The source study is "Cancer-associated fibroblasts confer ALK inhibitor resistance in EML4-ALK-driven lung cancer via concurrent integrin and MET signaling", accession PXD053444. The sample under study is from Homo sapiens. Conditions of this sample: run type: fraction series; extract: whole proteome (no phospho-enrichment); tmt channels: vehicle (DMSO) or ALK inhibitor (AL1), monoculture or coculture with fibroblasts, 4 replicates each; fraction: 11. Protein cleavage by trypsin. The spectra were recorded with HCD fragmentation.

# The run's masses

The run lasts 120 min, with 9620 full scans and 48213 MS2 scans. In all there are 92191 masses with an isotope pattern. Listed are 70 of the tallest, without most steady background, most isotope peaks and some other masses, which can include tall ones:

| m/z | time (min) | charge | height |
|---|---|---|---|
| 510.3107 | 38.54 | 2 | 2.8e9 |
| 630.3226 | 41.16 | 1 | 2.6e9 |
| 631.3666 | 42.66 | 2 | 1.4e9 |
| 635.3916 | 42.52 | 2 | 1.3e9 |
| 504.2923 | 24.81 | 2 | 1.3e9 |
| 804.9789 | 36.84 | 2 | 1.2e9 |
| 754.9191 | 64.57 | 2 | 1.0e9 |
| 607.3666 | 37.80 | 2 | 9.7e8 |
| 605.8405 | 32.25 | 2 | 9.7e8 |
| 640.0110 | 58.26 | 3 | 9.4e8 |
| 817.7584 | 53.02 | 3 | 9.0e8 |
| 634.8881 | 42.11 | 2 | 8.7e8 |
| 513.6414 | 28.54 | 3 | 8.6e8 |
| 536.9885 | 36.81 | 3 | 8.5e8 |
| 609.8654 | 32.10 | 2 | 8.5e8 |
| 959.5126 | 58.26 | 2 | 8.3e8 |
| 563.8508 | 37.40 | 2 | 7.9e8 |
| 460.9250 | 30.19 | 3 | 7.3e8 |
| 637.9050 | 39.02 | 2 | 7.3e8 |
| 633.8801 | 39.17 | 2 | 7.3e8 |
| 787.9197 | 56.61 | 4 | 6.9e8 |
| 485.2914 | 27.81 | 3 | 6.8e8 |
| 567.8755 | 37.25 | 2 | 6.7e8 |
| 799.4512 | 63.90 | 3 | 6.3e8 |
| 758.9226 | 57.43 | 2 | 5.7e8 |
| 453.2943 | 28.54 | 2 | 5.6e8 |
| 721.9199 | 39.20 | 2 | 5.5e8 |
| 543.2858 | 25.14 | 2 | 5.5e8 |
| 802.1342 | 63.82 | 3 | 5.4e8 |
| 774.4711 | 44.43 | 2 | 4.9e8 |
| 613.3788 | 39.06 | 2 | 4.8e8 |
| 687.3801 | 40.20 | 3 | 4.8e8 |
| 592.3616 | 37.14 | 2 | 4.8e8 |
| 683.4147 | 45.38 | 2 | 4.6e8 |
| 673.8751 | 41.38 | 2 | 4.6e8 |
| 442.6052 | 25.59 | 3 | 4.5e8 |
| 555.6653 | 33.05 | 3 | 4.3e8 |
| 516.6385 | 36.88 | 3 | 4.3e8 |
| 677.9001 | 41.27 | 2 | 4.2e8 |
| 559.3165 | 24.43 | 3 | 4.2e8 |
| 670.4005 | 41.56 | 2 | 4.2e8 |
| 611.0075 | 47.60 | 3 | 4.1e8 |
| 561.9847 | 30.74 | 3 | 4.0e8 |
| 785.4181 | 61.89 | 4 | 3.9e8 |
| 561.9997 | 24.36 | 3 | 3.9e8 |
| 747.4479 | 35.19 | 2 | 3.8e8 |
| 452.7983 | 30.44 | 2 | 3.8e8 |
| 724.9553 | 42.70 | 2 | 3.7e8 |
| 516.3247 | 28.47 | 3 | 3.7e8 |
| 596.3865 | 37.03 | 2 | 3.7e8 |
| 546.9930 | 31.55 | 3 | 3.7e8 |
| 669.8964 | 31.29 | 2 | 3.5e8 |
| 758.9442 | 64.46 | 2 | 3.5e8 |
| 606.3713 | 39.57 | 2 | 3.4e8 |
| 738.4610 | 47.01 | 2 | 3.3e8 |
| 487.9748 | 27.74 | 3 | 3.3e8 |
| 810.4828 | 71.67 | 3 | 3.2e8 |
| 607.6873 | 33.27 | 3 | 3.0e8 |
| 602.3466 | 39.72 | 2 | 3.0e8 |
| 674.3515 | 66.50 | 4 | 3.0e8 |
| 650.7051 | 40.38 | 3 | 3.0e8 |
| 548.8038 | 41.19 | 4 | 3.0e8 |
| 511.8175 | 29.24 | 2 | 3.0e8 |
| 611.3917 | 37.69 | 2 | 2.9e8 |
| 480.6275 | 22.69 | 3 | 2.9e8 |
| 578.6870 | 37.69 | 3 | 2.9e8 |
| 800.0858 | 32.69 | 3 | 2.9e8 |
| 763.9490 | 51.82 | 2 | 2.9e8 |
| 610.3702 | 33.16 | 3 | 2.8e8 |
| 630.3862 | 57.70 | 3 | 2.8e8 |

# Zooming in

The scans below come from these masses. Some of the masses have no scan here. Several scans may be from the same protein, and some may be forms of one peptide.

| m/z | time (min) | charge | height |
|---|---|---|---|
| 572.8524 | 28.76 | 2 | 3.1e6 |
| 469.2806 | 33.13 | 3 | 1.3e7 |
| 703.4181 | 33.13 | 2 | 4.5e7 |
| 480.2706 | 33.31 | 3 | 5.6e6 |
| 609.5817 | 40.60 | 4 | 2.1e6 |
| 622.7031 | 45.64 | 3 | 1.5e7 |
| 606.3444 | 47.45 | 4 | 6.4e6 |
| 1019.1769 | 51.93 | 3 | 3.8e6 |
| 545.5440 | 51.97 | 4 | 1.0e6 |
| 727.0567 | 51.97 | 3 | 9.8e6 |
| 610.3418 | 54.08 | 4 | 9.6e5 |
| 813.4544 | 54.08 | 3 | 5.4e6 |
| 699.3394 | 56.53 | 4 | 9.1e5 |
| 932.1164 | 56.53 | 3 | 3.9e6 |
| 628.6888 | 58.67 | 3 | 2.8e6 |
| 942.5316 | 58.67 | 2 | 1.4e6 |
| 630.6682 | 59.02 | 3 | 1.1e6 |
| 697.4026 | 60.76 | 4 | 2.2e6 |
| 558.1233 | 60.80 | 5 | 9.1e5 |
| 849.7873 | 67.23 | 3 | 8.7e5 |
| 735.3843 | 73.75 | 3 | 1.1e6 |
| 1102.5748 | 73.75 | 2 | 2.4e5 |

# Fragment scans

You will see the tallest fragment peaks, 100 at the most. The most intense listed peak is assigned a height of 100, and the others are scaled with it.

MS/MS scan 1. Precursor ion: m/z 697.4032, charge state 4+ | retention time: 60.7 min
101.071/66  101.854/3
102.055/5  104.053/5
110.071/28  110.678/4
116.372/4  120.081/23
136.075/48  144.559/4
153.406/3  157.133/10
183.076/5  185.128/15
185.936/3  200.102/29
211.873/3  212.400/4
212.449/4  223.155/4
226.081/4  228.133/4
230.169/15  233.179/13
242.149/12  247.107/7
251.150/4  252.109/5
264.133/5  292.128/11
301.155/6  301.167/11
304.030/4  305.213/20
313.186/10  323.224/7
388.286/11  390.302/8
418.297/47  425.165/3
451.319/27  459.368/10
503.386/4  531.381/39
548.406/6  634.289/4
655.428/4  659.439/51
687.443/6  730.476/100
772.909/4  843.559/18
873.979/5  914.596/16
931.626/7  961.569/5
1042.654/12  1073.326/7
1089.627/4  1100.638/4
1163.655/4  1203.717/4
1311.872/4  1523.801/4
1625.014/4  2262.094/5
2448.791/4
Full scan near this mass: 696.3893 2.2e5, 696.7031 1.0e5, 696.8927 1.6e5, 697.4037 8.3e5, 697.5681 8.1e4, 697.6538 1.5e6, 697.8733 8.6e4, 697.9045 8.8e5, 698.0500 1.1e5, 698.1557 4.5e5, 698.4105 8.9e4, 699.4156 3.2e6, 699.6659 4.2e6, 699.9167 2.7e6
Annotation:
y1 451.319
y5 961.569
y6 1089.627
b1 418.297
b2 531.381
b3 659.439
b4 730.476
b5 843.559
b6 914.596
b7 1042.654
y3-NH3 687.443
a1 390.302
a2 503.386
int. AL-CO 157.133
int. AL 185.128
int. QA 200.102
int. HL-CO 223.155
int. LQ 242.149
int. HL 251.150
int. NH 252.109
int. QY-CO 264.133
int. QY 292.128
int. LQA 313.186
immonium Q 101.071
immonium E 102.055
immonium H 110.071
immonium Y 136.075
tag ion 305.213
Top candidate: (+304.21)-LLQALAQYQNHLQEQPRK(+304.21) - 99%
Protein: Myb-binding protein 1A (MYBBP1A, Q9BQG0)

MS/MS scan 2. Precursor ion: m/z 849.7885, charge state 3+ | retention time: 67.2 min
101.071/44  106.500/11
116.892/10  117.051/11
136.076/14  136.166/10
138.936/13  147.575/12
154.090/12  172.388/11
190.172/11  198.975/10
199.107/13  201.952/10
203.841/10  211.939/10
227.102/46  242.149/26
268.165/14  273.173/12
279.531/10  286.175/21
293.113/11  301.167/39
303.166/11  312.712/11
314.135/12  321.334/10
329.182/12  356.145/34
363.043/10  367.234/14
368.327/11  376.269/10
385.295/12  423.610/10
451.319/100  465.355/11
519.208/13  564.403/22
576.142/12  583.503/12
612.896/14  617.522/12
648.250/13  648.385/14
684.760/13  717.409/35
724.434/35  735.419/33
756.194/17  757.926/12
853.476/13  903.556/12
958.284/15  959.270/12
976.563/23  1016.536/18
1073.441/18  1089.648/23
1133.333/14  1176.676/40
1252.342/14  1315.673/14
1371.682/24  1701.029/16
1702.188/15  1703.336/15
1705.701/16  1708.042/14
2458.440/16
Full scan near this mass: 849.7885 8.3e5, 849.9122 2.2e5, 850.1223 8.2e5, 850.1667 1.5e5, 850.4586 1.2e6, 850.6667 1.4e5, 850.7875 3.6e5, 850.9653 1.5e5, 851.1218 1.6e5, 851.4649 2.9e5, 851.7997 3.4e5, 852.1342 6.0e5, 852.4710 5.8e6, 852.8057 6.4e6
Annotation:
y1 451.319
y2 564.403
y3 724.434
y4 853.476
y5 1016.536
y8 1371.682
b3 648.385
b4 735.419
b6 976.563
b7 1089.648
b8 1176.676
b4-H2O 717.409
int. SPE 314.135
int. SIQ 329.182
int. PEE 356.145
int. PEEY 519.208
int. PEEYE 648.250
immonium Q 101.071
immonium Y 136.076
Top candidate: (+304.21)-TIESIQLSPEEYEC(+57.02)LK(+304.21) - 99%
Protein: Mitochondrial ribonuclease P catalytic subunit (PRORP, O15091)

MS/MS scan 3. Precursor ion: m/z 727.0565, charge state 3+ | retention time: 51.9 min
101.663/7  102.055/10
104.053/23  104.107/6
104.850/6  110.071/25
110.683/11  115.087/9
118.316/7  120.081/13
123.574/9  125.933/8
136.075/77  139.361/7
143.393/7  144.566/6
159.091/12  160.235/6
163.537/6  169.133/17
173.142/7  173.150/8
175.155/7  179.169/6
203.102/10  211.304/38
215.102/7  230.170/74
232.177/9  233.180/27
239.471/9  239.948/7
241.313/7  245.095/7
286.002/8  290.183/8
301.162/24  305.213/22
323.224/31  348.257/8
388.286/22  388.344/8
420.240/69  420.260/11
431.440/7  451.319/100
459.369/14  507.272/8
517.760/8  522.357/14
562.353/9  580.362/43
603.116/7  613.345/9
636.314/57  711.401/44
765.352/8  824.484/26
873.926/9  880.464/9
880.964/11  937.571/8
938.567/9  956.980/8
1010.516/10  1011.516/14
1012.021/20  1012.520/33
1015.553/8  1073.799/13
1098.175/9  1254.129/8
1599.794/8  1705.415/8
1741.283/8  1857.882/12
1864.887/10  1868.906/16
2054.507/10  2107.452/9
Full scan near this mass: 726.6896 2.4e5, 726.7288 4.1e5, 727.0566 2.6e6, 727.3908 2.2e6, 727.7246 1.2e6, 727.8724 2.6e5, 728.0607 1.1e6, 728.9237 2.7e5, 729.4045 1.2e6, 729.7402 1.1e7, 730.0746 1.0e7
Annotation:
y1 451.319
y2 580.362
y3 711.401
y4 824.484
y5 937.571
y12++ 880.464
b1 420.240
b2 507.272
b3 636.314
b4 765.352
b11 1599.794
y2-H2O 562.353
immonium E 102.055
immonium M 104.053
immonium Y 136.075
tag ion 305.213
y12++ isotope 880.964
y5 isotope 938.567
Top candidate: (+304.21)-DSEERASYILMEK(+304.21) - 99%
Protein: Glutathione synthetase (GSS, P48637)

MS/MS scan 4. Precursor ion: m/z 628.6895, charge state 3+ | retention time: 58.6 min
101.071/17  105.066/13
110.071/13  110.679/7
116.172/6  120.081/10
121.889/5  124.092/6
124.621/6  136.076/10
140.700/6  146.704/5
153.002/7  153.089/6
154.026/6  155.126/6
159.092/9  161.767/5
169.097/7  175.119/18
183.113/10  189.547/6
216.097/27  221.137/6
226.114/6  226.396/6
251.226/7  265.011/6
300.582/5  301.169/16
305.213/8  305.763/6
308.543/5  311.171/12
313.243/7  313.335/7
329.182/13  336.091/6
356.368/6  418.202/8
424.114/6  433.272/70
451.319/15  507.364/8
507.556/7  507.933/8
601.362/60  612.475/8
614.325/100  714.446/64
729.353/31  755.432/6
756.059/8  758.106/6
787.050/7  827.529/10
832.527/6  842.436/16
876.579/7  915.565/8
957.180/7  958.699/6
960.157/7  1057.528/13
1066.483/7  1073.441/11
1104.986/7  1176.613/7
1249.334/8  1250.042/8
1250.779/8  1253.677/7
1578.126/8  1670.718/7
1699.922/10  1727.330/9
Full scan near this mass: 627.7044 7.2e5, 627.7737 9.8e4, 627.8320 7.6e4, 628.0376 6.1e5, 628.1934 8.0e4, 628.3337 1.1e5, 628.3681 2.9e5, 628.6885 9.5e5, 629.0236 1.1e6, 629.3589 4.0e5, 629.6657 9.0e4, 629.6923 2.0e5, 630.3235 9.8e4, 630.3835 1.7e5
Annotation:
y1 175.119
y3 418.202
y5 614.325
y6 729.353
y7 842.436
y9 1057.528
b1 433.272
b3 601.362
b4 714.446
b5 827.529
int. PA 169.097
int. SQ 216.097
int. PVN 311.171
int. ISQ 329.182
immonium Q 101.071
tag ion 305.213
Top candidate: (+304.21)-QPAIISQLDPVNER - 99%
Protein: ATP-dependent RNA helicase A (DHX9, Q08211)

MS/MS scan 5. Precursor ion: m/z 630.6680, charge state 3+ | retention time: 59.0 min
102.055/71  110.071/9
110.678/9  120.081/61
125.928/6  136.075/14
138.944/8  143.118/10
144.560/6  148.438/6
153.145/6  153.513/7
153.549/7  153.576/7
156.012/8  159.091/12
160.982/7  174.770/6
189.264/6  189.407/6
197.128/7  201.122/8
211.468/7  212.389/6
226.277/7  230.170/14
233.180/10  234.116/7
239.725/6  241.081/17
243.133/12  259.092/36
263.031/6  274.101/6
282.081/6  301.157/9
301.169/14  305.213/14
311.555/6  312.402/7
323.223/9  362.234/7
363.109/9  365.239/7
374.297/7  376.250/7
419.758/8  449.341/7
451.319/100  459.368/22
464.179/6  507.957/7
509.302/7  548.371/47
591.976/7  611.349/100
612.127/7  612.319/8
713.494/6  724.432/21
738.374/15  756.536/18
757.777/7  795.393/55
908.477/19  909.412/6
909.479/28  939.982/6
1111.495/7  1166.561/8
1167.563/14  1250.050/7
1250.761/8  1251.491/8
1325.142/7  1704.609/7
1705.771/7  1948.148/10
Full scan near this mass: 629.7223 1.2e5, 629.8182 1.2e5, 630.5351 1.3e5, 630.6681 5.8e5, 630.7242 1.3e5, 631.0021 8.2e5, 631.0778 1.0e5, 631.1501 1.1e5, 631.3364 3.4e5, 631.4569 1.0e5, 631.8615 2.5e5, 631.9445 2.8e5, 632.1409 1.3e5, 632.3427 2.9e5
Annotation:
y1 451.319
y2 611.349
y3 724.432
b1 362.234
b2 509.302
b4 738.374
b5 795.393
b6 908.477
b8 1166.561
immonium E 102.055
immonium F 120.081
tag ion 305.213
Top candidate: (+304.21)-GFNDGLEELC(+57.02)K(+304.21) - 99%
Protein: Exocyst complex component 7 (EXOC7, Q9UPT5)

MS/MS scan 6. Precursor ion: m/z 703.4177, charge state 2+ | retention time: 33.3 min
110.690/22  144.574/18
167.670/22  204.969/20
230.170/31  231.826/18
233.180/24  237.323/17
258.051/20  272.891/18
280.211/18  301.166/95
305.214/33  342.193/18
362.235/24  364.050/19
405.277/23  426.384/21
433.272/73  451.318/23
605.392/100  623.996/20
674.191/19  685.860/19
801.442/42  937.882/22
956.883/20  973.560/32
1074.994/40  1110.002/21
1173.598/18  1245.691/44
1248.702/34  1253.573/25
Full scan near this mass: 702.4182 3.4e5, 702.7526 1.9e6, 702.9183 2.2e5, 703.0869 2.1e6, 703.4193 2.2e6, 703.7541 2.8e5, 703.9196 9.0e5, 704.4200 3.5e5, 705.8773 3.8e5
Annotation:
y1 451.318
y3 605.392
y7 973.560
b1 362.235
b2 433.272
b6 801.442
a2 405.277
tag ion 305.214
Top candidate: (+304.21)-GAPAAEPGK(+304.21) - 90%
Protein: Inhibitor of nuclear factor kappa-B kinase-interacting protein (IKBIP, Q70UQ0)

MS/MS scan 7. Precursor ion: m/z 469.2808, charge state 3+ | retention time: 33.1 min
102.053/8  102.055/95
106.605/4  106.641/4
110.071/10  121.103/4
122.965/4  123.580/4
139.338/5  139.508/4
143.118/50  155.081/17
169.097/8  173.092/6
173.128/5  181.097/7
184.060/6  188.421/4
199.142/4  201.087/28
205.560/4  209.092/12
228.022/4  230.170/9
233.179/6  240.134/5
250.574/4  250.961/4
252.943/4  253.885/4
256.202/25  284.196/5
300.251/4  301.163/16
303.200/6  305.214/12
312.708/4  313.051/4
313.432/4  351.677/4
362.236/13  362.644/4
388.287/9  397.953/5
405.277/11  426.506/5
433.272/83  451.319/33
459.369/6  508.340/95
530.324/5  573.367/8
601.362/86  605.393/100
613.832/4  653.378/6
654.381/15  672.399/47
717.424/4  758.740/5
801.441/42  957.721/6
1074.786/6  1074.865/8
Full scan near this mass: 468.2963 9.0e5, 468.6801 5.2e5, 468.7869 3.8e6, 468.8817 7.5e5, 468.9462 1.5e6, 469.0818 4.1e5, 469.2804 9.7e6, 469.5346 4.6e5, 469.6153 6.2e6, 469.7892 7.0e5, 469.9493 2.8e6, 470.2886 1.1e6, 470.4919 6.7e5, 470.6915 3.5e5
The same neutral mass as scan 6, in a different charge state and at about the same time. Shared peaks include scan 6's b1, b2, b6, y1 and y3.
Annotation:
y1 451.319
y2 508.340
y3 605.393
y3++ 303.200
b1 362.236
b2 433.272
b3 530.324
b4 601.362
b5 672.399
b6 801.441
a2 405.277
a4 573.367
int. PG 155.081
int. AP 169.097
int. AE-CO 173.092
int. AE 201.087
int. APA 240.134
immonium E 102.055
tag ion 305.214
Top candidate: (+304.21)-GAPAAEPGK(+304.21) - 99%
Protein: Inhibitor of nuclear factor kappa-B kinase-interacting protein (IKBIP, Q70UQ0)

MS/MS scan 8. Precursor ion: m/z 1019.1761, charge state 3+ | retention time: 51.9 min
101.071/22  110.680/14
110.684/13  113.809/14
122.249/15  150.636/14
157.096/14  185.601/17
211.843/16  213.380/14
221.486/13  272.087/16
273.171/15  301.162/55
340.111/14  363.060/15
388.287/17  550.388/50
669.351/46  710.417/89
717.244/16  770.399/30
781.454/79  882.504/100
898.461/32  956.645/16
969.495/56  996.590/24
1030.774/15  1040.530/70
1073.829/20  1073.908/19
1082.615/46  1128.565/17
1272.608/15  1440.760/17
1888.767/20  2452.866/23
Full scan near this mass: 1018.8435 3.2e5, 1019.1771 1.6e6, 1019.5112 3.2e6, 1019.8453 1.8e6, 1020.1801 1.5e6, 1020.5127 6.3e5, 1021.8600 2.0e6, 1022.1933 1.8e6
Annotation:
y2 550.388
y3 710.417
y4 781.454
y5 882.504
y7 1082.615
y11 1440.760
b4 669.351
b5 770.399
b6 898.461
b7 969.495
b8 1040.530
immonium Q 101.071
Top candidate: (+304.21)-GGSYTQAASSDSAQGSDVSLTAC(+57.02)K(+304.21)V - 90%
Protein: HLA class I histocompatibility antigen, A alpha chain (HLA-A, P04439)

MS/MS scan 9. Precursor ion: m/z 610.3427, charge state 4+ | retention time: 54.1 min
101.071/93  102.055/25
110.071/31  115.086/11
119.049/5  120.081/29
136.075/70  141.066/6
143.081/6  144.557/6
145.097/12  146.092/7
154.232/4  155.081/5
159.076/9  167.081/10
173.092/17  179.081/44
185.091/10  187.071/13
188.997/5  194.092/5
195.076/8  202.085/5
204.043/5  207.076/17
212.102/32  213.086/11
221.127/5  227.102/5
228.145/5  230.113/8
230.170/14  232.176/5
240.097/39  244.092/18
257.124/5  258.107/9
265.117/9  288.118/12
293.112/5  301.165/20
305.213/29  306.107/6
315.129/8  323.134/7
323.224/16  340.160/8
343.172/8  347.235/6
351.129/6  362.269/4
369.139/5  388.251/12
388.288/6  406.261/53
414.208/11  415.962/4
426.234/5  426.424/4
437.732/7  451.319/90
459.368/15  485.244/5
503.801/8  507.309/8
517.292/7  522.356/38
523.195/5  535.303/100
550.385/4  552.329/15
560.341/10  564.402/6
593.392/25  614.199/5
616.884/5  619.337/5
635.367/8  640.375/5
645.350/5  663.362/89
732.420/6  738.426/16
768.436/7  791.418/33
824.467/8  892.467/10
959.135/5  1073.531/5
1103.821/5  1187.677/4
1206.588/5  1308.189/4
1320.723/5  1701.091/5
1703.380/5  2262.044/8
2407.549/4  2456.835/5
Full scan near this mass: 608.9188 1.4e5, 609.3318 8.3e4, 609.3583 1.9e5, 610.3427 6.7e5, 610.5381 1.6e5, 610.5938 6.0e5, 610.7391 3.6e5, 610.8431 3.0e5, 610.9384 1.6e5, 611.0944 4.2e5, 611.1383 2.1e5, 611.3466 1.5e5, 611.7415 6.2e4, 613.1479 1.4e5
Annotation:
y1 451.319
y2 522.356
y3 593.392
y7++ 503.801
y8++ 560.341
y9++ 616.884
y11++ 738.426
y13++ 824.467
b1 406.261
b2 535.303
b3 663.362
b4 791.418
b5 892.467
b8 1206.588
b2-H2O 517.292
b3-H2O 645.350
a2 507.309
int. ADA 258.107
int. TAD 288.118
int. ADQ 315.129
int. RAD 343.172
int. ARAD 414.208
immonium Q 101.071
immonium E 102.055
tag ion 305.213
Top candidate: (+304.21)-TEQQTADQLLARADAAK(+304.21) - 99%
Protein: Laminin subunit gamma-1 (LAMC1, P11047)

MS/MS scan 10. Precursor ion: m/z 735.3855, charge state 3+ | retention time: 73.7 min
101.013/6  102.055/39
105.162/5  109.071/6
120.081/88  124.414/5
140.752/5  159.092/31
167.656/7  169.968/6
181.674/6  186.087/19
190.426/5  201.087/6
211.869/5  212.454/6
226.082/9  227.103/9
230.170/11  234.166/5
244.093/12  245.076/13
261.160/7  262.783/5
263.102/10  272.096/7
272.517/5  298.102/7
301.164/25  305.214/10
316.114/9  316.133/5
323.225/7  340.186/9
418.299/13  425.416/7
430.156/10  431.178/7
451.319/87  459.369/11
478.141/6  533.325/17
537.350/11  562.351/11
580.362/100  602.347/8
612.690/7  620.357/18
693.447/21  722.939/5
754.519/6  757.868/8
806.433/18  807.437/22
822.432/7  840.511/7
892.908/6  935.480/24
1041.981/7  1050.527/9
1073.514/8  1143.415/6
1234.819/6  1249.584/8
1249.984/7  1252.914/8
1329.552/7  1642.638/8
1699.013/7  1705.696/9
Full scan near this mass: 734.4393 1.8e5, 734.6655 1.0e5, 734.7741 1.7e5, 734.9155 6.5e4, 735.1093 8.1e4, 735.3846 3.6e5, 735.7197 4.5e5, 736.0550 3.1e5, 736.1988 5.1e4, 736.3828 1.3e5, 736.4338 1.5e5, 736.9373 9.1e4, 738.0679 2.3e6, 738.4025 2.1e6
Annotation:
y1 451.319
y2 580.362
y3 693.447
y4 840.511
b1 418.299
b2 533.325
b3 620.357
b4 806.433
b5 935.480
y2-H2O 562.351
b3-H2O 602.347
int. NA 186.087
int. AE 201.087
int. EN-H2O 226.082
int. EN 244.093
int. ED 245.076
int. FL 261.160
int. DF 263.102
int. AED-H2O 298.102
int. AED 316.114
int. NAED 430.156
immonium E 102.055
immonium F 120.081
immonium W 159.092
tag ion 305.214
Top candidate: (+304.21)-IDSWENAEDFLEK(+304.21) - 99%
Protein: Nucleolar GTP-binding protein 2 (GNL2, Q13823)

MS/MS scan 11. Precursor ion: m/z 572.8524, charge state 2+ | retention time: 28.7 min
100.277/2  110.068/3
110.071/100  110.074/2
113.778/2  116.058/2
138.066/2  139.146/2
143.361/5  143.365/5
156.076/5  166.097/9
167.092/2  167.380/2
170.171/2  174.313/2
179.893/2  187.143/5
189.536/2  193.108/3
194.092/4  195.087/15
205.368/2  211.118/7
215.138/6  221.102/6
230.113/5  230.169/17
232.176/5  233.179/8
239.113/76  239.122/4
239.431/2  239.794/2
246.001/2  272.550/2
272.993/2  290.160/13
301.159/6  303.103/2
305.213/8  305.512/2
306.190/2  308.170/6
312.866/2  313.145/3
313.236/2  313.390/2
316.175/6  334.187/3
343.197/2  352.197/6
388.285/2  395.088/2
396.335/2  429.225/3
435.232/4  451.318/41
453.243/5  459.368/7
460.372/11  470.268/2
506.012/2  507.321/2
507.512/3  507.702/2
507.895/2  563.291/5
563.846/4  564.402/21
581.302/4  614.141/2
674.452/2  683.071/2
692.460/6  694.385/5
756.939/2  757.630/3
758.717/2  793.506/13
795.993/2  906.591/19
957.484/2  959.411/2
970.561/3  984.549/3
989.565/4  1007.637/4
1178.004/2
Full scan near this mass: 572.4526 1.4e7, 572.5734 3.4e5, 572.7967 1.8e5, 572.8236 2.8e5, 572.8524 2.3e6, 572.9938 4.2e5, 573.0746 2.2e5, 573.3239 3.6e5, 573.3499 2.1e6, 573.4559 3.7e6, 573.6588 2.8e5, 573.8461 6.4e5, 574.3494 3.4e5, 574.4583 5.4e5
Annotation:
y1 451.318
y2 564.402
y3 692.460
y4 793.506
y5 906.591
y6 1007.637
b2 239.113
b3 352.197
b4 453.243
b5 581.302
b6 694.385
y3-H2O 674.452
b2-H2O 221.102
b3-H2O 334.187
b4-H2O 435.232
b5-H2O 563.291
a2 211.118
prec-H2O++ 563.846
int. TL-CO 187.143
int. TL 215.138
int. TQ 230.113
int. LTQ 343.197
immonium H 110.071
tag ion 305.213
Top candidate: HTLTQIK(+304.21) - 99%
Protein: T-complex protein 1 subunit zeta (CCT6A, P40227)

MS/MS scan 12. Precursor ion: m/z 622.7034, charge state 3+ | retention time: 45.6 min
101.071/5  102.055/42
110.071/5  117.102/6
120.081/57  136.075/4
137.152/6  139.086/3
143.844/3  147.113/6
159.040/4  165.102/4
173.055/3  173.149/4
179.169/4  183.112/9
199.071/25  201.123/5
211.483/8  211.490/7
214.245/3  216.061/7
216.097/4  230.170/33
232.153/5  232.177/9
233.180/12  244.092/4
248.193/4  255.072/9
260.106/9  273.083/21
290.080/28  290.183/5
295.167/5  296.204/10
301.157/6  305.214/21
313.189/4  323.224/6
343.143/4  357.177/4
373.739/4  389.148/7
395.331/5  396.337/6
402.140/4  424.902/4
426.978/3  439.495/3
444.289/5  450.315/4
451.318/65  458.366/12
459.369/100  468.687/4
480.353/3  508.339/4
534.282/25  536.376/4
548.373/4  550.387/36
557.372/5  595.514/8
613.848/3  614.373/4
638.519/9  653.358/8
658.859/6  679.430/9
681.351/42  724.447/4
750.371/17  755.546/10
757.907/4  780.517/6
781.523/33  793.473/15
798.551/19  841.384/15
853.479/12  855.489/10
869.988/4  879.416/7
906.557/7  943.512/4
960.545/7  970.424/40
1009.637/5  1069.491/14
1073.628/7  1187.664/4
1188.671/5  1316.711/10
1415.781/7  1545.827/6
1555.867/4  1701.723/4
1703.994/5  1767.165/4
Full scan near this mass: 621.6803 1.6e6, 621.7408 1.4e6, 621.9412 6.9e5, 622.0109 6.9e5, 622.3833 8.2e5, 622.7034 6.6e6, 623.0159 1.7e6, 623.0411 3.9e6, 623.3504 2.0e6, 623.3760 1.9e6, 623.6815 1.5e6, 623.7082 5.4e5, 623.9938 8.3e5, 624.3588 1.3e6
Annotation:
y1 451.318
y2 550.387
y3 679.430
y4 793.473
y5 906.557
b5 960.545
b6 1073.628
b7 1187.664
b8 1316.711
b8++ 658.859
b9 1415.781
b2-NH3 557.372
b5-NH3 943.512
immonium Q 101.071
immonium E 102.055
tag ion 305.214
b7 isotope 1188.671
Top candidate: (+304.21)-RLQEEINEVK(+304.21) - 99%
Protein: Inhibitor of nuclear factor kappa-B kinase-interacting protein (IKBIP, Q70UQ0)

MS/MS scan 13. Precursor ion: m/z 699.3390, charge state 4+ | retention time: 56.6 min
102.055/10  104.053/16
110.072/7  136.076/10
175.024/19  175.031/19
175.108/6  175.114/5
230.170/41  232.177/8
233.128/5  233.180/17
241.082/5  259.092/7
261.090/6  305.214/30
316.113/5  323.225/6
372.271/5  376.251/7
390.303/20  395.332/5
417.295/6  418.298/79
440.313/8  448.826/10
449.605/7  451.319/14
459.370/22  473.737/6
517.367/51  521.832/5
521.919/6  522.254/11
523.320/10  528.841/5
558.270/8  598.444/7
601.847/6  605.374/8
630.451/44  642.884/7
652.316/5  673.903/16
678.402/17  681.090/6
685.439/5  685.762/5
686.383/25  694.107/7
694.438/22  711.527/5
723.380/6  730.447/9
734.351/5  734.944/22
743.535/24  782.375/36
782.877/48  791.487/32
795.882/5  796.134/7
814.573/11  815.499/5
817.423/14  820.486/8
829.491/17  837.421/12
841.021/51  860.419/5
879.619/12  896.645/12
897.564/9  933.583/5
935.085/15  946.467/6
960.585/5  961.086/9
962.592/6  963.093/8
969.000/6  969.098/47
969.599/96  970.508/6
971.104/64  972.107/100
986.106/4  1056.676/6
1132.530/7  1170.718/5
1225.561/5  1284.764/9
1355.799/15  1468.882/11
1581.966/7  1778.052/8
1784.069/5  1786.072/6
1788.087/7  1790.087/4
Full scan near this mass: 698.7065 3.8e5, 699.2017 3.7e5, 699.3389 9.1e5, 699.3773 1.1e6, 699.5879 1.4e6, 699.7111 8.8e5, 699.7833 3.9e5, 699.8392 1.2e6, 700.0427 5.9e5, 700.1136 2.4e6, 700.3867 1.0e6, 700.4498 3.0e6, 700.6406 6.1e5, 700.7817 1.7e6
Annotation:
y1 451.319
y7++ 652.316
y9++ 782.375
y9+++ 521.919
y11++ 860.419
b1 376.251
b2 523.320
b3 686.383
b4 817.423
b5 946.467
b7 1132.530
immonium E 102.055
immonium M 104.053
immonium Y 136.076
tag ion 305.214
y9++ isotope 782.877
Top candidate: (+304.21)-AFYMEEGVPYC(+57.02)ERDYEK(+304.21) - 90%
Protein: PDZ and LIM domain protein 7 (PDLIM7, Q9NR12)

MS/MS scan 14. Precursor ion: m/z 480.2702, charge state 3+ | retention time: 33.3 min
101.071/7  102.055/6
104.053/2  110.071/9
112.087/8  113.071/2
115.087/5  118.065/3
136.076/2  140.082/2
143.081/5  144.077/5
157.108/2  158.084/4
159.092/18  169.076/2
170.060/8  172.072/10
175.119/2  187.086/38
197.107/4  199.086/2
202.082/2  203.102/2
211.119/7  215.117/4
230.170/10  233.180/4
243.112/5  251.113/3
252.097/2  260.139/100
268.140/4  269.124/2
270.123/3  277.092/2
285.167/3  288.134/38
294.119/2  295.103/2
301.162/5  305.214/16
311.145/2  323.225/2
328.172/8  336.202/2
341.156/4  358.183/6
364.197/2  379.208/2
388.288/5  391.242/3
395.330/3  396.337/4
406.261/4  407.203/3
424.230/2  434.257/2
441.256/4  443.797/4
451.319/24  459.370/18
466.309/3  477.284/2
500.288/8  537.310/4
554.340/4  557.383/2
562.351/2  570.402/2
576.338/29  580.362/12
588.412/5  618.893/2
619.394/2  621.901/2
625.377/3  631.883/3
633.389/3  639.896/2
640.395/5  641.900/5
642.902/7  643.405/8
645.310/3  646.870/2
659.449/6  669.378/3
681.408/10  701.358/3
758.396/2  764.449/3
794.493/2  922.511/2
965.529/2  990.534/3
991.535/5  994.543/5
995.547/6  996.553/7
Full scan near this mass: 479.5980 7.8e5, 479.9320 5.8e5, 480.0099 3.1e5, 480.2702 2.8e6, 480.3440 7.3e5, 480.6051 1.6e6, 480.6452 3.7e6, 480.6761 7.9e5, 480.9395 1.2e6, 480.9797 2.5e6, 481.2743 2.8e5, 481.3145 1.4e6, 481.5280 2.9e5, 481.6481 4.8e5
Annotation:
y1 451.319
y2 580.362
y3 681.408
y4 794.493
y7++ 576.338
y8++ 669.378
b2 288.134
b5 645.310
b6 758.396
y2-H2O 562.351
b2-H2O 270.123
a2 260.139
int. SNR 358.183
immonium E 102.055
immonium R-NH3 112.087
immonium W 159.092
tag ion 305.214
Top candidate: TWSNRITEK(+304.21) - 99%
Protein: Inhibitor of nuclear factor kappa-B kinase-interacting protein (IKBIP, Q70UQ0)

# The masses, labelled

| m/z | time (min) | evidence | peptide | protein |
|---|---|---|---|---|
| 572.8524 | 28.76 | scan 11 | HTLTQIK(+304.21) | CCT6A |
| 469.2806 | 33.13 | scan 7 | (+304.21)-GAPAAEPGK(+304.21) | IKBIP |
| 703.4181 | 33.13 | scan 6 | (+304.21)-GAPAAEPGK(+304.21) | IKBIP |
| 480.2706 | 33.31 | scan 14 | TWSNRITEK(+304.21) | IKBIP |
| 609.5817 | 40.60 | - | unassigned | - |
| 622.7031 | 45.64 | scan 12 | (+304.21)-RLQEEINEVK(+304.21) | IKBIP |
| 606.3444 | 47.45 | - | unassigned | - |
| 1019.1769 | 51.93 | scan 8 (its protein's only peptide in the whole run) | (+304.21)-GGSYTQAASSDSAQGSDVSLTAC(+57.02)K(+304.21)V | HLA-A (rests on one peptide) |
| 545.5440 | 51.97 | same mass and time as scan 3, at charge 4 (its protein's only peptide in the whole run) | (+304.21)-DSEERASYILMEK(+304.21) | GSS (rests on one peptide) |
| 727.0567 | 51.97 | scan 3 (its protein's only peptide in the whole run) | (+304.21)-DSEERASYILMEK(+304.21) | GSS (rests on one peptide) |
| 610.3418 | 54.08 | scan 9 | (+304.21)-TEQQTADQLLARADAAK(+304.21) | LAMC1 |
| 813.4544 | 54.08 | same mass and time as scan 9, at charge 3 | (+304.21)-TEQQTADQLLARADAAK(+304.21) | LAMC1 |
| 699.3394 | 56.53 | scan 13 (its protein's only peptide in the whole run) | (+304.21)-AFYMEEGVPYC(+57.02)ERDYEK(+304.21) | PDLIM7 (rests on one peptide) |
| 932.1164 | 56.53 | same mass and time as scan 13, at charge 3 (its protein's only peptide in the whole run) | (+304.21)-AFYMEEGVPYC(+57.02)ERDYEK(+304.21) | PDLIM7 (rests on one peptide) |
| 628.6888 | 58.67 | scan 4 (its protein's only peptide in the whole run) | (+304.21)-QPAIISQLDPVNER | DHX9 (rests on one peptide) |
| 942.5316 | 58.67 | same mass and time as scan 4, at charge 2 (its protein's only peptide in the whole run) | (+304.21)-QPAIISQLDPVNER | DHX9 (rests on one peptide) |
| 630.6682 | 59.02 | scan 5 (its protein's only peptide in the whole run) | (+304.21)-GFNDGLEELC(+57.02)K(+304.21) | EXOC7 (rests on one peptide) |
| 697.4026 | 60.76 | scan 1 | (+304.21)-LLQALAQYQNHLQEQPRK(+304.21) | MYBBP1A |
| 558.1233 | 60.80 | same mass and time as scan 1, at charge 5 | (+304.21)-LLQALAQYQNHLQEQPRK(+304.21) | MYBBP1A |
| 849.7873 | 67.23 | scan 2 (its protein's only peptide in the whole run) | (+304.21)-TIESIQLSPEEYEC(+57.02)LK(+304.21) | PRORP (rests on one peptide) |
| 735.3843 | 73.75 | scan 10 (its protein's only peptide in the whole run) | (+304.21)-IDSWENAEDFLEK(+304.21) | GNL2 (rests on one peptide) |
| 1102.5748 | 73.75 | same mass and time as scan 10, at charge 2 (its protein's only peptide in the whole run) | (+304.21)-IDSWENAEDFLEK(+304.21) | GNL2 (rests on one peptide) |

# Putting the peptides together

- Scans 6, 7, 12 and 14: 3 peptides of Inhibitor of nuclear factor kappa-B kinase-interacting protein (IKBIP, Q70UQ0). These scans cover residues 14-22 and 121-139 of its 350 residues.